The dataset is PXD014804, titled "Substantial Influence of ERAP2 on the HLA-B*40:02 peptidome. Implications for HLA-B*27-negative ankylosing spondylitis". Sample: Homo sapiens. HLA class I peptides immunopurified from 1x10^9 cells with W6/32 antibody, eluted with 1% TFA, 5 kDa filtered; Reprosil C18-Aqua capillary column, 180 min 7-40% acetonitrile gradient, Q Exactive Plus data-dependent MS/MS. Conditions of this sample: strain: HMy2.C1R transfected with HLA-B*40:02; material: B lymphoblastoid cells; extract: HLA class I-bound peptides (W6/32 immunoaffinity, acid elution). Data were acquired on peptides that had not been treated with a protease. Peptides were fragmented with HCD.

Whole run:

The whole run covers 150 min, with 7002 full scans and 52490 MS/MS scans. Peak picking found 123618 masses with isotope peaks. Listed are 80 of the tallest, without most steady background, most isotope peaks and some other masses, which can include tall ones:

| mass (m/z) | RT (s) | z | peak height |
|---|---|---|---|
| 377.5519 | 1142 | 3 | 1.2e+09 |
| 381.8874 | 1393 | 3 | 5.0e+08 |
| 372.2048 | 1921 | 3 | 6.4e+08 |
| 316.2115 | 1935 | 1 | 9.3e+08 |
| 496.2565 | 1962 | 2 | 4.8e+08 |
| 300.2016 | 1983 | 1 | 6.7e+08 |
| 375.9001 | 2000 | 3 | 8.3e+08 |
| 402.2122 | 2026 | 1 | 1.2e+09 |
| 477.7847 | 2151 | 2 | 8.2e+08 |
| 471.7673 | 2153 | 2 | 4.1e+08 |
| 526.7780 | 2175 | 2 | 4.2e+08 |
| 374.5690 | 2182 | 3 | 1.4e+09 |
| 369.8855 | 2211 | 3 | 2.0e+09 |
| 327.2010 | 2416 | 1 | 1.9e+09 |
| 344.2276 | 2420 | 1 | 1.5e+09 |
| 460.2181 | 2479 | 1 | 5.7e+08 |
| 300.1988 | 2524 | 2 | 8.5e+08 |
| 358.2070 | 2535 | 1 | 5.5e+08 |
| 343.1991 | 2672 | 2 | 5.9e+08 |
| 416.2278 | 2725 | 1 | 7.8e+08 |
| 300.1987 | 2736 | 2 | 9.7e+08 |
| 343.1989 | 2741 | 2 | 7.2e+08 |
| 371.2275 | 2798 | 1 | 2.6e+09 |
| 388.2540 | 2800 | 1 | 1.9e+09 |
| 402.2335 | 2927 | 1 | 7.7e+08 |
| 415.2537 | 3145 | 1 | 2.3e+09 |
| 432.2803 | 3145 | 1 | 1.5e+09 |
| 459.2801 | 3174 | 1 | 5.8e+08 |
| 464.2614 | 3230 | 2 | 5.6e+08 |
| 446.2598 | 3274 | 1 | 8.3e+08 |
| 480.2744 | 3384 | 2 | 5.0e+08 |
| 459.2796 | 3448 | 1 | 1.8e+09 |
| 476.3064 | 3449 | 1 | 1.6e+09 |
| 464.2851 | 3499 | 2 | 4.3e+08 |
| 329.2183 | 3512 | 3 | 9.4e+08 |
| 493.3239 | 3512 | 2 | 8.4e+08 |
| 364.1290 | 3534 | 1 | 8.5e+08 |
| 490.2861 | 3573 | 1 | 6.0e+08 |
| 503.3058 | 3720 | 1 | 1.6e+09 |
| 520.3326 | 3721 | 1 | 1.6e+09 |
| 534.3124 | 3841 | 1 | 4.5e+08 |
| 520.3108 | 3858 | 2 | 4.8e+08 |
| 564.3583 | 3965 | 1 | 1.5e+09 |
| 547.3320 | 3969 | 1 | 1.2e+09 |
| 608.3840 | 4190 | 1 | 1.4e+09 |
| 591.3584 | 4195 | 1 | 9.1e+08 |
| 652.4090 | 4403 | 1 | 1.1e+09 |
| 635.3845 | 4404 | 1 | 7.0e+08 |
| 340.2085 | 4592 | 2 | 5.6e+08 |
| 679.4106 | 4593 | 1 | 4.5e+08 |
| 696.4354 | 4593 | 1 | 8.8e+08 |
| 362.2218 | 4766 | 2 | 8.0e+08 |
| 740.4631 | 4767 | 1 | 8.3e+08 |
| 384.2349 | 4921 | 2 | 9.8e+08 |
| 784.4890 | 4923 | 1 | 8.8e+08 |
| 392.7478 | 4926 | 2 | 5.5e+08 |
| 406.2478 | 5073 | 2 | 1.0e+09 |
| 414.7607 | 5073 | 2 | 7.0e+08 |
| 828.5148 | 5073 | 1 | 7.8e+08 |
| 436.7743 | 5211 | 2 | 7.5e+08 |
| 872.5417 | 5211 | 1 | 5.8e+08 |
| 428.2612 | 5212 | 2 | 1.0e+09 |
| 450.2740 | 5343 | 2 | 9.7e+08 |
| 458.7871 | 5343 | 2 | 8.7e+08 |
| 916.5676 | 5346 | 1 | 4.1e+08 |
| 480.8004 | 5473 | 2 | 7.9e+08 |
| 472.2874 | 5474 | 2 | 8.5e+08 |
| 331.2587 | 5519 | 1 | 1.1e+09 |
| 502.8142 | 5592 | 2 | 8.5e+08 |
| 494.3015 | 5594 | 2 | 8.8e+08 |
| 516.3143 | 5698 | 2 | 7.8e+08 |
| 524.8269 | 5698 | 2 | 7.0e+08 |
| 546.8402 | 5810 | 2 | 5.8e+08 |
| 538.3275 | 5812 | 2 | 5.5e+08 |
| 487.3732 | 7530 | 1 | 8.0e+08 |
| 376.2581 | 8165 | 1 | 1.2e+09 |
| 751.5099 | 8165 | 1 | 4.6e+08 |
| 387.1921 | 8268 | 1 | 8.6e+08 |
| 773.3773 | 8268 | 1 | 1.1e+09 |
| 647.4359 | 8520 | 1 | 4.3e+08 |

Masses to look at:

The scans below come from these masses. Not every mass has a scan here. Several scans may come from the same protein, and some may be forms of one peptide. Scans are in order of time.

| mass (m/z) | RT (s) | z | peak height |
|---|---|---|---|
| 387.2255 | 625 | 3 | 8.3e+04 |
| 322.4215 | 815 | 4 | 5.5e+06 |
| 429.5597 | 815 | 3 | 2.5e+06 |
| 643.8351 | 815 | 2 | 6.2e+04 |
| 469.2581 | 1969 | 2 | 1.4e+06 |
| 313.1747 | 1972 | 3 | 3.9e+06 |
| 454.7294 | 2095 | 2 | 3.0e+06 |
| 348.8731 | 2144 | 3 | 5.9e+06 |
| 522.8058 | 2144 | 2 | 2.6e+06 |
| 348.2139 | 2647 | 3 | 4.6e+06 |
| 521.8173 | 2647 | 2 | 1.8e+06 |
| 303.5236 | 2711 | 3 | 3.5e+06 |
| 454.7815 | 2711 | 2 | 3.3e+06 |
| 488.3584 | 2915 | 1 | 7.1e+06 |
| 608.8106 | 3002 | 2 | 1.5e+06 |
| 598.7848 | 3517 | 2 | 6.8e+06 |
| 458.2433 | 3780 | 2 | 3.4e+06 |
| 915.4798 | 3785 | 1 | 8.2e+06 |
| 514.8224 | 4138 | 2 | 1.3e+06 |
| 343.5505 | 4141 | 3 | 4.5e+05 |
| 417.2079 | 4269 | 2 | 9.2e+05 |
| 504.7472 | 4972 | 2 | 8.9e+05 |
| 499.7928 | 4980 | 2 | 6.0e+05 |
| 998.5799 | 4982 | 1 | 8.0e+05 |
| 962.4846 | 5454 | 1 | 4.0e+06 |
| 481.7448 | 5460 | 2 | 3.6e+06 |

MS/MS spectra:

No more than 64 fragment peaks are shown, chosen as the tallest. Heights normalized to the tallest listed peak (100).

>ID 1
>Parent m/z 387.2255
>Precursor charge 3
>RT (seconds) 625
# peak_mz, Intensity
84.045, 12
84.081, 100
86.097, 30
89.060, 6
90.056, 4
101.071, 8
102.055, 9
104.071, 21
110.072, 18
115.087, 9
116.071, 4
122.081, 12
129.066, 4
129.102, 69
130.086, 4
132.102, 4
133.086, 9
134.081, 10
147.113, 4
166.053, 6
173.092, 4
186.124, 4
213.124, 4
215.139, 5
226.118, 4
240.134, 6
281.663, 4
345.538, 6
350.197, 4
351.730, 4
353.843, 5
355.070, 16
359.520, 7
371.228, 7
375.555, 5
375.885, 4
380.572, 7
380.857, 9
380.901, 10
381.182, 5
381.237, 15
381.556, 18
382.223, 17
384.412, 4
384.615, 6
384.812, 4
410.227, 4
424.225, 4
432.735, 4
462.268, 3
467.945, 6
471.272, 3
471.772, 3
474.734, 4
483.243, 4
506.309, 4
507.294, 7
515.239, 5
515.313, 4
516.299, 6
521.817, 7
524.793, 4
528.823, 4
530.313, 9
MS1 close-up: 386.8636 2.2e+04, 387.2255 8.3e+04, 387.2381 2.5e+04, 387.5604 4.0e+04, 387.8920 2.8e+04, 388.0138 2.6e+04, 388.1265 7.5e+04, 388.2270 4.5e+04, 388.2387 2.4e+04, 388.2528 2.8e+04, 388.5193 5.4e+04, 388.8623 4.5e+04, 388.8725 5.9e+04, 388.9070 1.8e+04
ID: KEAEDKIKKA (more likely than not, 75%)
From: 5'-3' exoribonuclease 1 (XRN1, Q8IZH2), if the peptide is right
Matched peaks: 84.08 (imm K-NH3); 86.10 (imm L/I); 381.56 (parent-NH3+++); 84.05 (imm E-H2O); 102.06 (imm E); 507.29 (y9-H2O++); 516.30 (y9++); 240.13 (b2-H2O); 90.06 (y1); 351.73 (y6++); 471.77 (b8++)

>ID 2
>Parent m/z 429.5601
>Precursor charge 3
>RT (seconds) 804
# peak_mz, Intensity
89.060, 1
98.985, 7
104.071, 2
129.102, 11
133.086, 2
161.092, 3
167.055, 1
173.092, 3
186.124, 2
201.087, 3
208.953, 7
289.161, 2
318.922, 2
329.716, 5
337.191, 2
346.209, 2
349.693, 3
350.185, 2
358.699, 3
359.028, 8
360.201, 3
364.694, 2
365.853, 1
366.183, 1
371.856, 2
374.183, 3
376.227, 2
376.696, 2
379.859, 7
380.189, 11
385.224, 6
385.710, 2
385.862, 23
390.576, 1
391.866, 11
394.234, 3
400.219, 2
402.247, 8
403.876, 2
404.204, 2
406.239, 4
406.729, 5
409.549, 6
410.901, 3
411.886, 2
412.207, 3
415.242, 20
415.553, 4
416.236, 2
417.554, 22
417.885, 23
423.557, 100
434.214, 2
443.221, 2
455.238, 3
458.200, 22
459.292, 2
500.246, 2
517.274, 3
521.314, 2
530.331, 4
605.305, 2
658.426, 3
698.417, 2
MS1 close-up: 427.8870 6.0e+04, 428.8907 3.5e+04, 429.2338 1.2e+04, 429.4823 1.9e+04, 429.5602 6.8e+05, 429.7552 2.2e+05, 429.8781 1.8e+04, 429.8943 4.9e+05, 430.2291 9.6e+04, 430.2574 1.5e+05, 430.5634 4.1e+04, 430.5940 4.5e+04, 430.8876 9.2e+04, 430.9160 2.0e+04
ID: REGDRRDNRL (almost certain, 99%)
From: Ras GTPase-activating protein-binding protein 1 (G3BP1, Q13283)
Matched peaks: 423.56 (parent-H2O+++); 458.20 (b4); 415.24 (y6++); 402.25 (y3); 385.22 (y3-NH3); 406.73 (y6-NH3++); 406.24 (y6-H2O++); 517.27 (y4); 434.21 (b7-H2O++); 376.70 (b6-H2O++); 337.19 (y5++); 385.71 (b6++); 443.22 (b7++); 500.25 (b8++)

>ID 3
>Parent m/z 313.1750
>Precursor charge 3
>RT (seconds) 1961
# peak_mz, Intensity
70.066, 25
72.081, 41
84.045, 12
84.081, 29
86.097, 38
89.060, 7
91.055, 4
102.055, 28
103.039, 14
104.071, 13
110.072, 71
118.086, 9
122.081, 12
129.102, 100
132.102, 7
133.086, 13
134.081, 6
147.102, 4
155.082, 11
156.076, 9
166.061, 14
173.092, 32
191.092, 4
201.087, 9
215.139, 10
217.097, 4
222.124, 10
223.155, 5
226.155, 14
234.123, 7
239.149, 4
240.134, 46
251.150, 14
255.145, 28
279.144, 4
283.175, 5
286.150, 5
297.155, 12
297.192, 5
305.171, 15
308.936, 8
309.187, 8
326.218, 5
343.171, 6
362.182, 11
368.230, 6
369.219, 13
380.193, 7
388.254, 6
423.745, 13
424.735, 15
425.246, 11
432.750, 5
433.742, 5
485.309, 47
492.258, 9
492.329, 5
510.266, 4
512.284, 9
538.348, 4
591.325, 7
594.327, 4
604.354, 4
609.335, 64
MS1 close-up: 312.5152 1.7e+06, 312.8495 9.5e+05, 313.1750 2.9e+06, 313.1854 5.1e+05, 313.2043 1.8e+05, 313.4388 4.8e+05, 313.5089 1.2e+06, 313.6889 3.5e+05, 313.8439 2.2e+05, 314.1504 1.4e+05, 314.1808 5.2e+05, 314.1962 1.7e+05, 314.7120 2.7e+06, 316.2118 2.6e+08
ID: AEKPSGIHV (almost certain, 99%)
From: DBH-like monooxygenase protein 1 (MOXD1, Q6UVY6)
Matched peaks: 110.07 (imm H); 609.34 (y6); 72.08 (imm V); 86.10 (imm L/I); 173.09 (a2); 84.08 (imm K-NH3); 102.06 (imm E); 255.15 (y2); 70.07 (imm P); 424.74 (y8-H2O++); 305.17 (y6++); 226.16 (internal KP); 251.15 (internal IH); 369.22 (y7++); 84.05 (imm E-H2O); 425.25 (y4); 201.09 (b2); 118.09 (y1); 512.28 (y5); 492.26 (internal PSGIH); 591.33 (y6-H2O); 368.23 (y3); 223.16 (internal IH-CO); 433.74 (y8++)

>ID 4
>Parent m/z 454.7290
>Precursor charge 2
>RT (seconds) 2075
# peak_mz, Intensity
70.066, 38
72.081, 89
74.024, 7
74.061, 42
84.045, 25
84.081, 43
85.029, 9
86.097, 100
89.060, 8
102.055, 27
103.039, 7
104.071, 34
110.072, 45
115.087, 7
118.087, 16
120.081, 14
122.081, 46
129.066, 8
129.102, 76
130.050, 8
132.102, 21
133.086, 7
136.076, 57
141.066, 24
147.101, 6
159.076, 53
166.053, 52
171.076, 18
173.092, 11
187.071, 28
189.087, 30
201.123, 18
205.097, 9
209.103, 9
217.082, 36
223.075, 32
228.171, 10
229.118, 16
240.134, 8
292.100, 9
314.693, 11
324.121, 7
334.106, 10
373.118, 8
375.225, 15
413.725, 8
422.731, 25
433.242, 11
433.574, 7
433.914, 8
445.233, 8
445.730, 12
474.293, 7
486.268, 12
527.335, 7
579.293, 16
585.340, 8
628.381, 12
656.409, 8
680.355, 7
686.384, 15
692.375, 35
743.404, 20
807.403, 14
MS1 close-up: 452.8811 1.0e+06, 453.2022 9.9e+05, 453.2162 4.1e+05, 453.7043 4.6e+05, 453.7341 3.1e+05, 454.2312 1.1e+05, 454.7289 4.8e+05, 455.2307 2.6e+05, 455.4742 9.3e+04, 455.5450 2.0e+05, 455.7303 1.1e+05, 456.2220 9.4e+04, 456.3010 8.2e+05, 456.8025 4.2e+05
ID: TDLRVTGM(ox) (almost certain, 99%)
From: N-alpha-acetyltransferase 35, NatC auxiliary subunit (NAA35, Q5VZE5)
Matched peaks: 86.10 (imm L/I); 72.08 (imm V); 159.08 (y2-CH4SO); 166.05 (y1); 74.06 (a1); 217.08 (b2); 692.38 (y6); 223.08 (y2); 189.09 (a2); 102.06 (y1-CH4SO); 422.73 (parent-CH4SO++); 743.40 (b7); 579.29 (y5); 686.38 (b6); 807.40 (y7); 486.27 (b4); 628.38 (y6-CH4SO); 585.34 (b5); 324.12 (y3)

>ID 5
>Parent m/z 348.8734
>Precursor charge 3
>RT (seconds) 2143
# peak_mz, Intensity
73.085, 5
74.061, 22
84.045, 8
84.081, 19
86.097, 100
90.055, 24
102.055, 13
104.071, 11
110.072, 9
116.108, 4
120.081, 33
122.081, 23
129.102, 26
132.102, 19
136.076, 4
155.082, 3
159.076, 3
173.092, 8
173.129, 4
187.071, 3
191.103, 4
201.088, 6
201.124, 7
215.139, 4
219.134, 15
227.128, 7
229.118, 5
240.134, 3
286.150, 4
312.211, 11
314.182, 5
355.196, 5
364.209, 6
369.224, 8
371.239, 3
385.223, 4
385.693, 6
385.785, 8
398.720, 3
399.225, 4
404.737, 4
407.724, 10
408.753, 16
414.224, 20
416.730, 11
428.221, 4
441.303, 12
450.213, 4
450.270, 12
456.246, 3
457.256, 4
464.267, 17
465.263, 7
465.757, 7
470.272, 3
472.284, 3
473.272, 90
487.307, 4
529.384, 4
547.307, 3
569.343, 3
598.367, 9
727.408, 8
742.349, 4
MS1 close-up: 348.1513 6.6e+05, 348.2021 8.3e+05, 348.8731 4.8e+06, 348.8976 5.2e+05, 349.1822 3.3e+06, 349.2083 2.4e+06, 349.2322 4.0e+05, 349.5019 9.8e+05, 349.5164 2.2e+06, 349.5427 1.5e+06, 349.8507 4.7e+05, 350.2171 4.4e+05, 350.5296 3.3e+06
ID: VERIAKESL (almost certain, 99%)
From: CLIP-associating protein 1 (CLASP1, Q7Z460)
Matched peaks: 86.10 (imm L/I); 473.27 (y8++); 84.08 (imm K-NH3); 132.10 (y1); 464.27 (y8-H2O++); 408.75 (y7++); 219.13 (y2); 102.06 (imm E); 84.05 (imm E-H2O); 201.12 (a2); 229.12 (b2); 385.22 (b3); 457.26 (b8++); 404.74 (b7-H2O++); 470.27 (internal ERIA); 547.31 (y5); 569.34 (b5)

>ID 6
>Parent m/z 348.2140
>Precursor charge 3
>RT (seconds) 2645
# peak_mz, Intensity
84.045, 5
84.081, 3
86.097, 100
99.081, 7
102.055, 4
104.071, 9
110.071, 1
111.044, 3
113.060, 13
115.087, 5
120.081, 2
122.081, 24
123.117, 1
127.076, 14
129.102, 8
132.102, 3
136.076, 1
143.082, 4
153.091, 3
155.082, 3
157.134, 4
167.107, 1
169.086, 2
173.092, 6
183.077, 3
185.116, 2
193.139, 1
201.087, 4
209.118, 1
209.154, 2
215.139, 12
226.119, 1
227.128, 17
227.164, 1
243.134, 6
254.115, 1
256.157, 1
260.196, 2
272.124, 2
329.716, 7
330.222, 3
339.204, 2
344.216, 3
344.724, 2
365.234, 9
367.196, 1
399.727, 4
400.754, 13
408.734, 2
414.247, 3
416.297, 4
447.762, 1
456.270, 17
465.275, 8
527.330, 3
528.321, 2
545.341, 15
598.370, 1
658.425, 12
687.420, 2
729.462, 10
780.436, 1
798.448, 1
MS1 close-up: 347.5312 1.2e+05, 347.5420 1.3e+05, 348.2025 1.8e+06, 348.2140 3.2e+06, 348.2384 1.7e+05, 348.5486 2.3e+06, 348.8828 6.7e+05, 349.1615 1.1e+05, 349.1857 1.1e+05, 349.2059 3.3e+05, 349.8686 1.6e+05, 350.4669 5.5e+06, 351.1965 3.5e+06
ID: IEAAIERKI (almost certain, 99%)
From: Transcription factor RelB (RELB, Q01201)
Matched peaks: 86.10 (imm L/I); 456.27 (b8++); 545.34 (y4); 400.75 (y7++); 658.43 (y5); 215.14 (a2); 729.46 (y6); 365.23 (y6++); 465.28 (y8++); 329.72 (y5++); 173.09 (internal EA-CO); 243.13 (b2); 84.05 (imm E-H2O); 115.09 (internal AA-CO); 416.30 (y3); 143.08 (internal AA); 201.09 (internal EA); 102.06 (imm E); 132.10 (y1); 527.33 (y4-H2O); 84.08 (imm K-NH3); 183.08 (internal EA-H2O); 414.25 (internal ERK); 272.12 (internal EAA); 260.20 (y2); 254.12 (internal EAA-H2O); 367.20 (b4-H2O)

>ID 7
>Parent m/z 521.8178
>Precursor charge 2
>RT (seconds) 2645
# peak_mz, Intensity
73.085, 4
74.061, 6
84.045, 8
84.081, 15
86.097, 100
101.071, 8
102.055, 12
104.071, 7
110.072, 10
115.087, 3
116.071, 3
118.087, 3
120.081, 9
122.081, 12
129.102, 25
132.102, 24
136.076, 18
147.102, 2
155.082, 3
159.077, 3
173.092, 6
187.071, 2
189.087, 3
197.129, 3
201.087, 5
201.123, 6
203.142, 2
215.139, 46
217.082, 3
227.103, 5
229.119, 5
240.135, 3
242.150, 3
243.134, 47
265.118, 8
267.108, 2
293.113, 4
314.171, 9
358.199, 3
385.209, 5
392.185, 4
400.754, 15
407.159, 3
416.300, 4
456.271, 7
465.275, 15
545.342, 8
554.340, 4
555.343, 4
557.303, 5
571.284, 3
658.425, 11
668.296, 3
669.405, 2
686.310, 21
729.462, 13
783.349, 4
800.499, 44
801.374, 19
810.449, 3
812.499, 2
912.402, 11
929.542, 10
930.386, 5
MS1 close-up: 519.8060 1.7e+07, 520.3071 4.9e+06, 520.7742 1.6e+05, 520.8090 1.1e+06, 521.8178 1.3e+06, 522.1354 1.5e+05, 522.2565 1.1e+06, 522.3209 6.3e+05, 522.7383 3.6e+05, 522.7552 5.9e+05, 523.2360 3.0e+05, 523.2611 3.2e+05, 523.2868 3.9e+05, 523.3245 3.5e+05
Same neutral mass as scan 6, at another charge and at about the same time. Recurring here: scan 6's b8++, y1, y3, y4, y5, y6, y7++ and y8++.
ID: IEAAIERKI (almost certain, 99%)
From: Transcription factor RelB (RELB, Q01201)
Matched peaks: 86.10 (imm L/I); 243.13 (b2); 215.14 (a2); 800.50 (y7); 132.10 (y1); 400.75 (y7++); 465.28 (y8++); 84.08 (imm K-NH3); 729.46 (y6); 102.06 (imm E); 658.43 (y5); 929.54 (y8); 314.17 (b3); 545.34 (y4); 84.05 (imm E-H2O); 456.27 (b8++); 173.09 (internal EA-CO); 201.09 (internal EA); 385.21 (b4); 416.30 (y3)

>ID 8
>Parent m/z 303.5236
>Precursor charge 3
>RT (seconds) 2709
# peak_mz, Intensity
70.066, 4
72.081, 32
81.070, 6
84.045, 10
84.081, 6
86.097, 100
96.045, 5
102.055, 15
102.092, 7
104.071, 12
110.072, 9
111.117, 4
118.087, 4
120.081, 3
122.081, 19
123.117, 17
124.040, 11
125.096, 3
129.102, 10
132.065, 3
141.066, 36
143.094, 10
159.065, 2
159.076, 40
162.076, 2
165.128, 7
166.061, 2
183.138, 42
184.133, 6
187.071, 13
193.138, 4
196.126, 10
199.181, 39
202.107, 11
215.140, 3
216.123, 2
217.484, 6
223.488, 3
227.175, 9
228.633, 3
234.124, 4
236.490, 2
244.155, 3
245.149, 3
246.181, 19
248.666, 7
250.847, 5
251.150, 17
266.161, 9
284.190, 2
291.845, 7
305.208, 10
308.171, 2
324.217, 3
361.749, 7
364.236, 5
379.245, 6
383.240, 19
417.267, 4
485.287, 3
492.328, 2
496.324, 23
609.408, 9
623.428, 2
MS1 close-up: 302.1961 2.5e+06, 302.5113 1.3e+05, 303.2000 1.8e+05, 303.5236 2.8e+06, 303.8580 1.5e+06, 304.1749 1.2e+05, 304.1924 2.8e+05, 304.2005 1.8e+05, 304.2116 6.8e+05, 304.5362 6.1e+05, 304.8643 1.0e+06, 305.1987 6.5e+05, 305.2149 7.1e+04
ID: GELILHKV (almost certain, 99%)
From: FAST kinase domain-containing protein 5, mitochondrial (FASTKD5, Q7L8L6)
Matched peaks: 86.10 (imm L/I); 159.08 (a2); 199.18 (internal LI-CO); 72.08 (imm V); 496.32 (y4); 246.18 (y2); 383.24 (y3); 251.15 (internal LH); 102.06 (imm E); 187.07 (b2); 84.05 (imm E-H2O); 305.21 (y5++); 266.16 (internal HK); 609.41 (y5); 227.18 (internal LI); 110.07 (imm H); 361.75 (y6++); 248.67 (y4++); 379.25 (internal LHK); 84.08 (imm K-NH3); 364.24 (internal ILH); 118.09 (y1); 417.27 (y7-H2O++); 492.33 (internal ILHK)

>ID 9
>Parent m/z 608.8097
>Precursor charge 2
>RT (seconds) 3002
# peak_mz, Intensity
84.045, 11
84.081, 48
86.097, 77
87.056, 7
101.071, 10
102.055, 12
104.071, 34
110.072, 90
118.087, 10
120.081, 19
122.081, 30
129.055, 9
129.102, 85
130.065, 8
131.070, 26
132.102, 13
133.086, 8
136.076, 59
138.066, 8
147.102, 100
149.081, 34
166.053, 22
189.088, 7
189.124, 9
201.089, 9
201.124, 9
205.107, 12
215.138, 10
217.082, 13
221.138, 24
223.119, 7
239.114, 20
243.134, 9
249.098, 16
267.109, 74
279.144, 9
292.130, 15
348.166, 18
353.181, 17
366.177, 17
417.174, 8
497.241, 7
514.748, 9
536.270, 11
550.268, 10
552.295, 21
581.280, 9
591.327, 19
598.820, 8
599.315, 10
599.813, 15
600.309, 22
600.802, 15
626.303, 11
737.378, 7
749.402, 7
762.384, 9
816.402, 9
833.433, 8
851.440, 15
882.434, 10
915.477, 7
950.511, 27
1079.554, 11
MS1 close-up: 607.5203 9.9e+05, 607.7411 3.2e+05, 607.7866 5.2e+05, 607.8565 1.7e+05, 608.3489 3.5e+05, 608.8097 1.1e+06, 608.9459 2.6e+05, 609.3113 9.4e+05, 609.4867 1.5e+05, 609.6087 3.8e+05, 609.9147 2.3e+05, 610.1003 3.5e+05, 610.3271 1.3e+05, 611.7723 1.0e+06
ID: HEVGWKYQAV (almost certain, 99%)
From: Large ribosomal subunit protein uL13 (RPL13A, P40429)
Matched peaks: 110.07 (imm H); 267.11 (b2); 136.08 (imm Y); 84.08 (imm K-NH3); 950.51 (y8); 239.11 (a2); 348.17 (b3-H2O); 366.18 (b3); 249.10 (b2-H2O); 851.44 (y7); 599.81 (parent-H2O++); 102.06 (imm E); 1079.55 (y9); 84.05 (imm E-H2O); 101.07 (imm Q); 118.09 (y1); 550.27 (b9++); 882.43 (b7-H2O); 514.75 (b8++); 189.12 (y2); 737.38 (b6)

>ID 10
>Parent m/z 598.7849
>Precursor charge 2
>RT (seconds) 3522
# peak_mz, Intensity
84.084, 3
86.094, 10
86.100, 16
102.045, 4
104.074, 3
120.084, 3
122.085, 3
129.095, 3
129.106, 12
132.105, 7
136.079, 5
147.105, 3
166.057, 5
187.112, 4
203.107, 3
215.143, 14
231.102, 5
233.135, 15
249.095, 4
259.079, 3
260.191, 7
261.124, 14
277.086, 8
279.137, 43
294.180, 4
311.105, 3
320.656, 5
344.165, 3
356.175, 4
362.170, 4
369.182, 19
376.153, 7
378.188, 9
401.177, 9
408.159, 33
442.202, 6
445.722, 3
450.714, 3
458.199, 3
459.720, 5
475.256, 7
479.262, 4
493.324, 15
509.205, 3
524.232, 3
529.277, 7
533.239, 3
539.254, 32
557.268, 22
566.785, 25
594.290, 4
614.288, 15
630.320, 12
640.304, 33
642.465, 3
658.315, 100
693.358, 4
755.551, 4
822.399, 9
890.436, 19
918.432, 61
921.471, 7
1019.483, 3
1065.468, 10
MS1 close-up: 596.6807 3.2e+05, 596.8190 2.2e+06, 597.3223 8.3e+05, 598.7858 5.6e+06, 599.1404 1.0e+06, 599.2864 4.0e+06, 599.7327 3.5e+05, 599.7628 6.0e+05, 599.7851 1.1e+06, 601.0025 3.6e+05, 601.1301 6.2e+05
ID: REDGVTPYM(ox)I (almost certain, 99%)
From: Translationally-controlled tumor protein (TPT1, P13693)
Matched peaks: 658.32 (b6); 918.43 (b8); 279.14 (y2); 408.16 (internal PYM(ox)); 640.30 (y5); 539.25 (y4); 566.79 (parent-CH4SO++); 557.27 (b5); 890.44 (a8); 369.18 (b7-H2O++); 261.12 (internal PY); 630.32 (a6); 1065.47 (b9); 378.19 (b7++); 401.18 (b3); 529.28 (a5); 475.26 (y4-CH4SO); 442.20 (y3); 320.66 (b6-H2O++); 459.72 (b8++); 362.17 (internal TPY); 509.21 (internal TPYM(ox)); 450.71 (b8-H2O++); 533.24 (b9++); 311.11 (internal YM(ox)); 524.23 (b9-H2O++); 458.20 (b4)
Likely interfering peptide: M(ox)EVEVDGQKF, 2+, precursor 599.28. Ions: 277.09 (b2); 294.18 (y2); 376.15 (b3); 479.26 (y4); 594.29 (y5); 693.36 (y6); 822.40 (y7); 921.47 (y8)

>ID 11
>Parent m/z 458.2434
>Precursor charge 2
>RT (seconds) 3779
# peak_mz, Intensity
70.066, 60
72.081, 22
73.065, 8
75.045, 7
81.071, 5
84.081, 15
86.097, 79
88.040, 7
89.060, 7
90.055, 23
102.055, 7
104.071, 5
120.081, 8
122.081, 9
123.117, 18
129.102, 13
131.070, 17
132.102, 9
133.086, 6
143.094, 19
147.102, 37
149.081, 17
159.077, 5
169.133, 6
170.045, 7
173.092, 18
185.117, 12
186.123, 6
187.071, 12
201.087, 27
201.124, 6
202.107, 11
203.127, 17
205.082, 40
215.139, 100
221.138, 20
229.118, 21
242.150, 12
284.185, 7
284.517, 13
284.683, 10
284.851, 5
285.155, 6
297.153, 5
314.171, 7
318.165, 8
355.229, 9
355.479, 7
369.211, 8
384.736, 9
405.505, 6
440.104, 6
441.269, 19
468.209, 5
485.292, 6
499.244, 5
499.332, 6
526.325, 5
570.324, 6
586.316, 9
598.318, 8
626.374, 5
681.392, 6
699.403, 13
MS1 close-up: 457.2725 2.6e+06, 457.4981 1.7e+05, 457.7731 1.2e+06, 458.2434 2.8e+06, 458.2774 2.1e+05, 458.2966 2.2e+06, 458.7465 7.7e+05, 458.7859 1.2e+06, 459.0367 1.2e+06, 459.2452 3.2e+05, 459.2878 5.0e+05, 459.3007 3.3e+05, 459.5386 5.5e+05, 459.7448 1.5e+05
ID: AEIQGVIDA (almost certain, 99%)
From: AP-3 complex subunit mu-1 (AP3M1, Q9Y2T2) (or a close relative)
Matched peaks: 86.10 (imm L/I); 205.08 (y2); 201.09 (b2); 90.06 (y1); 72.08 (imm V); 173.09 (a2); 187.07 (y2-H2O); 598.32 (b6); 318.17 (y3); 102.06 (imm E); 88.04 (imm D); 314.17 (b3); 570.32 (a6); 285.16 (internal QGV)

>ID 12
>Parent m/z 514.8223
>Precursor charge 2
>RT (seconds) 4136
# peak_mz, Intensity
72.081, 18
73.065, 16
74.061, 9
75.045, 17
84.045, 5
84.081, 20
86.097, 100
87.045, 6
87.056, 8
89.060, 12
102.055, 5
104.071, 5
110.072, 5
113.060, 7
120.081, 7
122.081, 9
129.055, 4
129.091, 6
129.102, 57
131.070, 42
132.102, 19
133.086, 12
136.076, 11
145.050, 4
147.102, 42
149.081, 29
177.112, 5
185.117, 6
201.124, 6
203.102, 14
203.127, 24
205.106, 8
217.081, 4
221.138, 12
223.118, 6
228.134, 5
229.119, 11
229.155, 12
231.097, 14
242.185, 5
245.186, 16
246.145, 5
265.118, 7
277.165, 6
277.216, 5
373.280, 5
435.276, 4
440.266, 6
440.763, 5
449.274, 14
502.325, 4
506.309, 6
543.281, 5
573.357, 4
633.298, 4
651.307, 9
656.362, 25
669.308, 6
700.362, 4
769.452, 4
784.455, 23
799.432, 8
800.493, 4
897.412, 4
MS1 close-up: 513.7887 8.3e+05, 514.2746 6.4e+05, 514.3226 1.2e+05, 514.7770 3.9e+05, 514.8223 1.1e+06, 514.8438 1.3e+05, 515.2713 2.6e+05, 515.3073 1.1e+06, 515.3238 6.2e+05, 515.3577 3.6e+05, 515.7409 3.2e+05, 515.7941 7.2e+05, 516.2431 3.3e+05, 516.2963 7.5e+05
ID: KEGDIIKIL (almost certain, 99%)
From: Proto-oncogene vav (VAV1, P15498)
Matched peaks: 86.10 (imm L/I); 656.36 (b6); 784.46 (b7); 84.08 (imm K-NH3); 132.10 (y1); 245.19 (y2); 449.27 (b8++); 440.27 (b8-H2O++); 506.31 (parent-NH3++); 440.76 (b8-NH3++); 543.28 (b5); 373.28 (y3); 102.06 (imm E); 84.05 (imm E-H2O)

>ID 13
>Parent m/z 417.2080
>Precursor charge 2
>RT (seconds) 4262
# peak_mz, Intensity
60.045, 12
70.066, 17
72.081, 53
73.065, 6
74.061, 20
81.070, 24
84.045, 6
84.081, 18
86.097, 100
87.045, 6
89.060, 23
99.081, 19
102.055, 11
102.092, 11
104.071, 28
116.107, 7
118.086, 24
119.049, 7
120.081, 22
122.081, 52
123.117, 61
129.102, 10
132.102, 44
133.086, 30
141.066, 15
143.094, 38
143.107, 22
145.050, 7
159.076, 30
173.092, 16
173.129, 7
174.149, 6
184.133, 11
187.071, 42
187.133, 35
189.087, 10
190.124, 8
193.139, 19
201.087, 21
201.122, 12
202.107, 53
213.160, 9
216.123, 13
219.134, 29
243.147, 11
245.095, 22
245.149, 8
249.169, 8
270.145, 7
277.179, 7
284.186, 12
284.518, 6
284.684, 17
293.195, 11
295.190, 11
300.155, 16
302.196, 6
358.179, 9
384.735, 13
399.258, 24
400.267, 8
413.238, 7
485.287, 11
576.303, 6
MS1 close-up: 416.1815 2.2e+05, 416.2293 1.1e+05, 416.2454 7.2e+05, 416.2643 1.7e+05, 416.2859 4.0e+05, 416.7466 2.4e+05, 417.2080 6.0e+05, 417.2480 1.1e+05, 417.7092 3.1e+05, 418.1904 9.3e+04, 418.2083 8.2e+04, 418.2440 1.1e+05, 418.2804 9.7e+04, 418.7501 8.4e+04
ID: no confident match

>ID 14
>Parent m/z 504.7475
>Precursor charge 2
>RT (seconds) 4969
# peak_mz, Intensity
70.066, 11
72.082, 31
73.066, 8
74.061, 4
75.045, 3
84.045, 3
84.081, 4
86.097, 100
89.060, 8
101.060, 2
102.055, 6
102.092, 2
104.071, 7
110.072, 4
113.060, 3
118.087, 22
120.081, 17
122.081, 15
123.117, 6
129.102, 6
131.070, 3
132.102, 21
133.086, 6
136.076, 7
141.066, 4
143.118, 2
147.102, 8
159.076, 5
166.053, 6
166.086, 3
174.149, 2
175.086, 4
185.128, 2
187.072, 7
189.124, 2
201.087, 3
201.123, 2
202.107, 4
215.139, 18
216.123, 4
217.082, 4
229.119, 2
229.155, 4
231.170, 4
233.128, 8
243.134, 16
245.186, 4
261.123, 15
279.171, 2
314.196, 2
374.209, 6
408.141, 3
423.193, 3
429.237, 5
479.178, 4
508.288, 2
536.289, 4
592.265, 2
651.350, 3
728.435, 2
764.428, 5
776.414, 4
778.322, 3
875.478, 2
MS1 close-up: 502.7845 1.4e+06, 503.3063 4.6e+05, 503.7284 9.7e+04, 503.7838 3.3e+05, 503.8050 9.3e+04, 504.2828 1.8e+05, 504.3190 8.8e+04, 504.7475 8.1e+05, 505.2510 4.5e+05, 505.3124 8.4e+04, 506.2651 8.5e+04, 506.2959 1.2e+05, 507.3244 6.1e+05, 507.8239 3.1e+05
ID: GEIDYEAIV (more likely than not, 75%)
From: 26S proteasome regulatory subunit 10B (PSMC6, P62333), if the peptide is right
Matched peaks: 86.10 (imm L/I); 72.08 (imm V); 118.09 (y1); 136.08 (imm Y); 187.07 (b2); 102.06 (imm E); 159.08 (a2); 231.17 (y2); 479.18 (internal DYEA); 408.14 (internal DYE); 84.05 (imm E-H2O); 778.32 (b7)

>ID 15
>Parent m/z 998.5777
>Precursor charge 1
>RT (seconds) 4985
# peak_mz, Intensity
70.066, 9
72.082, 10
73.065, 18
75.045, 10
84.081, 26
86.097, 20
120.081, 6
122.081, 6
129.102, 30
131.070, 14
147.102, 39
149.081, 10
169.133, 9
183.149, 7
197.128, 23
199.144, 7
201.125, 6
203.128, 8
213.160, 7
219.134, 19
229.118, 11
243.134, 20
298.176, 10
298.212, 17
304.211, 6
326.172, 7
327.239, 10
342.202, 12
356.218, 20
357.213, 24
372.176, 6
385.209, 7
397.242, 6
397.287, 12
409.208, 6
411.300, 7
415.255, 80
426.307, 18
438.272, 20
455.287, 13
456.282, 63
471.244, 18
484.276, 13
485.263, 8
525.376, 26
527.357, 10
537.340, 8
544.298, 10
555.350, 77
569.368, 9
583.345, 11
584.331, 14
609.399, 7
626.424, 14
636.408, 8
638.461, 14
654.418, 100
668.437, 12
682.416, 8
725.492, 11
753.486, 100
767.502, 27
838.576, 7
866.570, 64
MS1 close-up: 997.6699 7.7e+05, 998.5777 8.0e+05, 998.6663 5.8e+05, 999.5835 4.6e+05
ID: LEIVEPVTV (almost certain, 99%)
From: Transcription factor RelB (RELB, Q01201)
Matched peaks: 415.26 (y4); 86.10 (imm L/I); 356.22 (b3); 243.13 (b2); 219.13 (y2); 584.33 (b5); 455.29 (b4); 544.30 (y5); 72.08 (imm V); 70.07 (imm P); 201.13 (y2-H2O); 397.24 (y4-H2O)

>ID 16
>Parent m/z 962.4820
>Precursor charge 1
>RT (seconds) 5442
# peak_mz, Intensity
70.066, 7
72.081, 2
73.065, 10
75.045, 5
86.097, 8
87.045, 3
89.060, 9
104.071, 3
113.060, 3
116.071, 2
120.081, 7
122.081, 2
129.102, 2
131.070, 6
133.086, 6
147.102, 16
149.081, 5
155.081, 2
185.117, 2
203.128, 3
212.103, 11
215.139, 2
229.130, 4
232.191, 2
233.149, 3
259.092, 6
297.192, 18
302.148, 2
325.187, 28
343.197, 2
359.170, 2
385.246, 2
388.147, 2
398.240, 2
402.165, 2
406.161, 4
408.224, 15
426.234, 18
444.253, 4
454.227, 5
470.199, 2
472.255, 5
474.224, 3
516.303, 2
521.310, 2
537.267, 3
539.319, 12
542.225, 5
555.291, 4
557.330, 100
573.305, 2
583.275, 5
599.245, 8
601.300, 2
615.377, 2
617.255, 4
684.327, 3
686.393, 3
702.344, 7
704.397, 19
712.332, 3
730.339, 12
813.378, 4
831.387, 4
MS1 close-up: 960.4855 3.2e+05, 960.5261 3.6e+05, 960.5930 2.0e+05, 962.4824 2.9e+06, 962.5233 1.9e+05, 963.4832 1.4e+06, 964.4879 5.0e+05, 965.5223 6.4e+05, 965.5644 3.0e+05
ID: EEFPGGLTI (almost certain, 99%)
From: 5'-3' exoribonuclease 1 (XRN1, Q8IZH2)
Matched peaks: 557.33 (y6); 325.19 (internal PGGL); 704.40 (y7); 426.23 (internal PGGLT); 539.32 (y6-H2O); 730.34 (b7); 212.10 (internal PGG); 86.10 (imm L/I); 599.25 (b6-H2O); 70.07 (imm P); 702.34 (a7); 120.08 (imm F); 259.09 (b2); 542.23 (b5-H2O); 617.26 (b6); 831.39 (b8); 406.16 (b3); 813.38 (b8-H2O); 712.33 (b7-H2O); 233.15 (y2); 155.08 (internal PG); 215.14 (y2-H2O); 302.15 (internal FPG); 385.25 (y4-H2O); 359.17 (internal FPGG)

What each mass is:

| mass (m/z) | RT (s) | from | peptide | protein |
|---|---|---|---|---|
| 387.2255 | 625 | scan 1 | KEAEDKIKKA (uncertain) | XRN1, if the peptide is right |
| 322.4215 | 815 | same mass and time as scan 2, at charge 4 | REGDRRDNRL | G3BP1 |
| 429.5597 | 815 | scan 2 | REGDRRDNRL | G3BP1 |
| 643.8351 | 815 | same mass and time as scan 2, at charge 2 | REGDRRDNRL | G3BP1 |
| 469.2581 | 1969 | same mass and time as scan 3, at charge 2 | AEKPSGIHV | MOXD1 |
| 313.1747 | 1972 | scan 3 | AEKPSGIHV | MOXD1 |
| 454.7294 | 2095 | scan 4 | TDLRVTGM(ox) | NAA35 |
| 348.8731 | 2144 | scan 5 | VERIAKESL | CLASP1 |
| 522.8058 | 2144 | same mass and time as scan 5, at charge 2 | VERIAKESL | CLASP1 |
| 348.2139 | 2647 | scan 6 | IEAAIERKI | RELB |
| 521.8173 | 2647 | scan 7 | IEAAIERKI | RELB |
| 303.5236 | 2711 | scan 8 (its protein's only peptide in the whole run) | GELILHKV | FASTKD5 (rests on one peptide) |
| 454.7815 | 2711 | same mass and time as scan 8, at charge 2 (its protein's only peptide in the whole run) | GELILHKV | FASTKD5 (rests on one peptide) |
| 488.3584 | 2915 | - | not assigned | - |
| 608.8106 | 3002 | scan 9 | HEVGWKYQAV | RPL13A |
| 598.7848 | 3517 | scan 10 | REDGVTPYM(ox)I | TPT1 |
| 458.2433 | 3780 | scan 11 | AEIQGVIDA | AP3M1 (or a close relative) |
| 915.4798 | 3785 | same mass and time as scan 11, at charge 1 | AEIQGVIDA | AP3M1 (or a close relative) |
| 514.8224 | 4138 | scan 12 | KEGDIIKIL | VAV1 |
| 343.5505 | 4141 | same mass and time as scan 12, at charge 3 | KEGDIIKIL | VAV1 |
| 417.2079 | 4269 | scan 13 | not assigned | - |
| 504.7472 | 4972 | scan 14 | GEIDYEAIV (uncertain) | PSMC6, if the peptide is right |
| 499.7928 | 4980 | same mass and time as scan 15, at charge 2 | LEIVEPVTV | RELB |
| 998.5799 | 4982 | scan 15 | LEIVEPVTV | RELB |
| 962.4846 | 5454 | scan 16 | EEFPGGLTI | XRN1 |
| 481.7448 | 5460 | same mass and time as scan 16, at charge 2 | EEFPGGLTI | XRN1 |

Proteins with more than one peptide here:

- Scans 6, 7 and 15: 2 peptides of Transcription factor RelB (RELB, Q01201). These scans cover residues 235-243 and 369-377 of its 579 residues.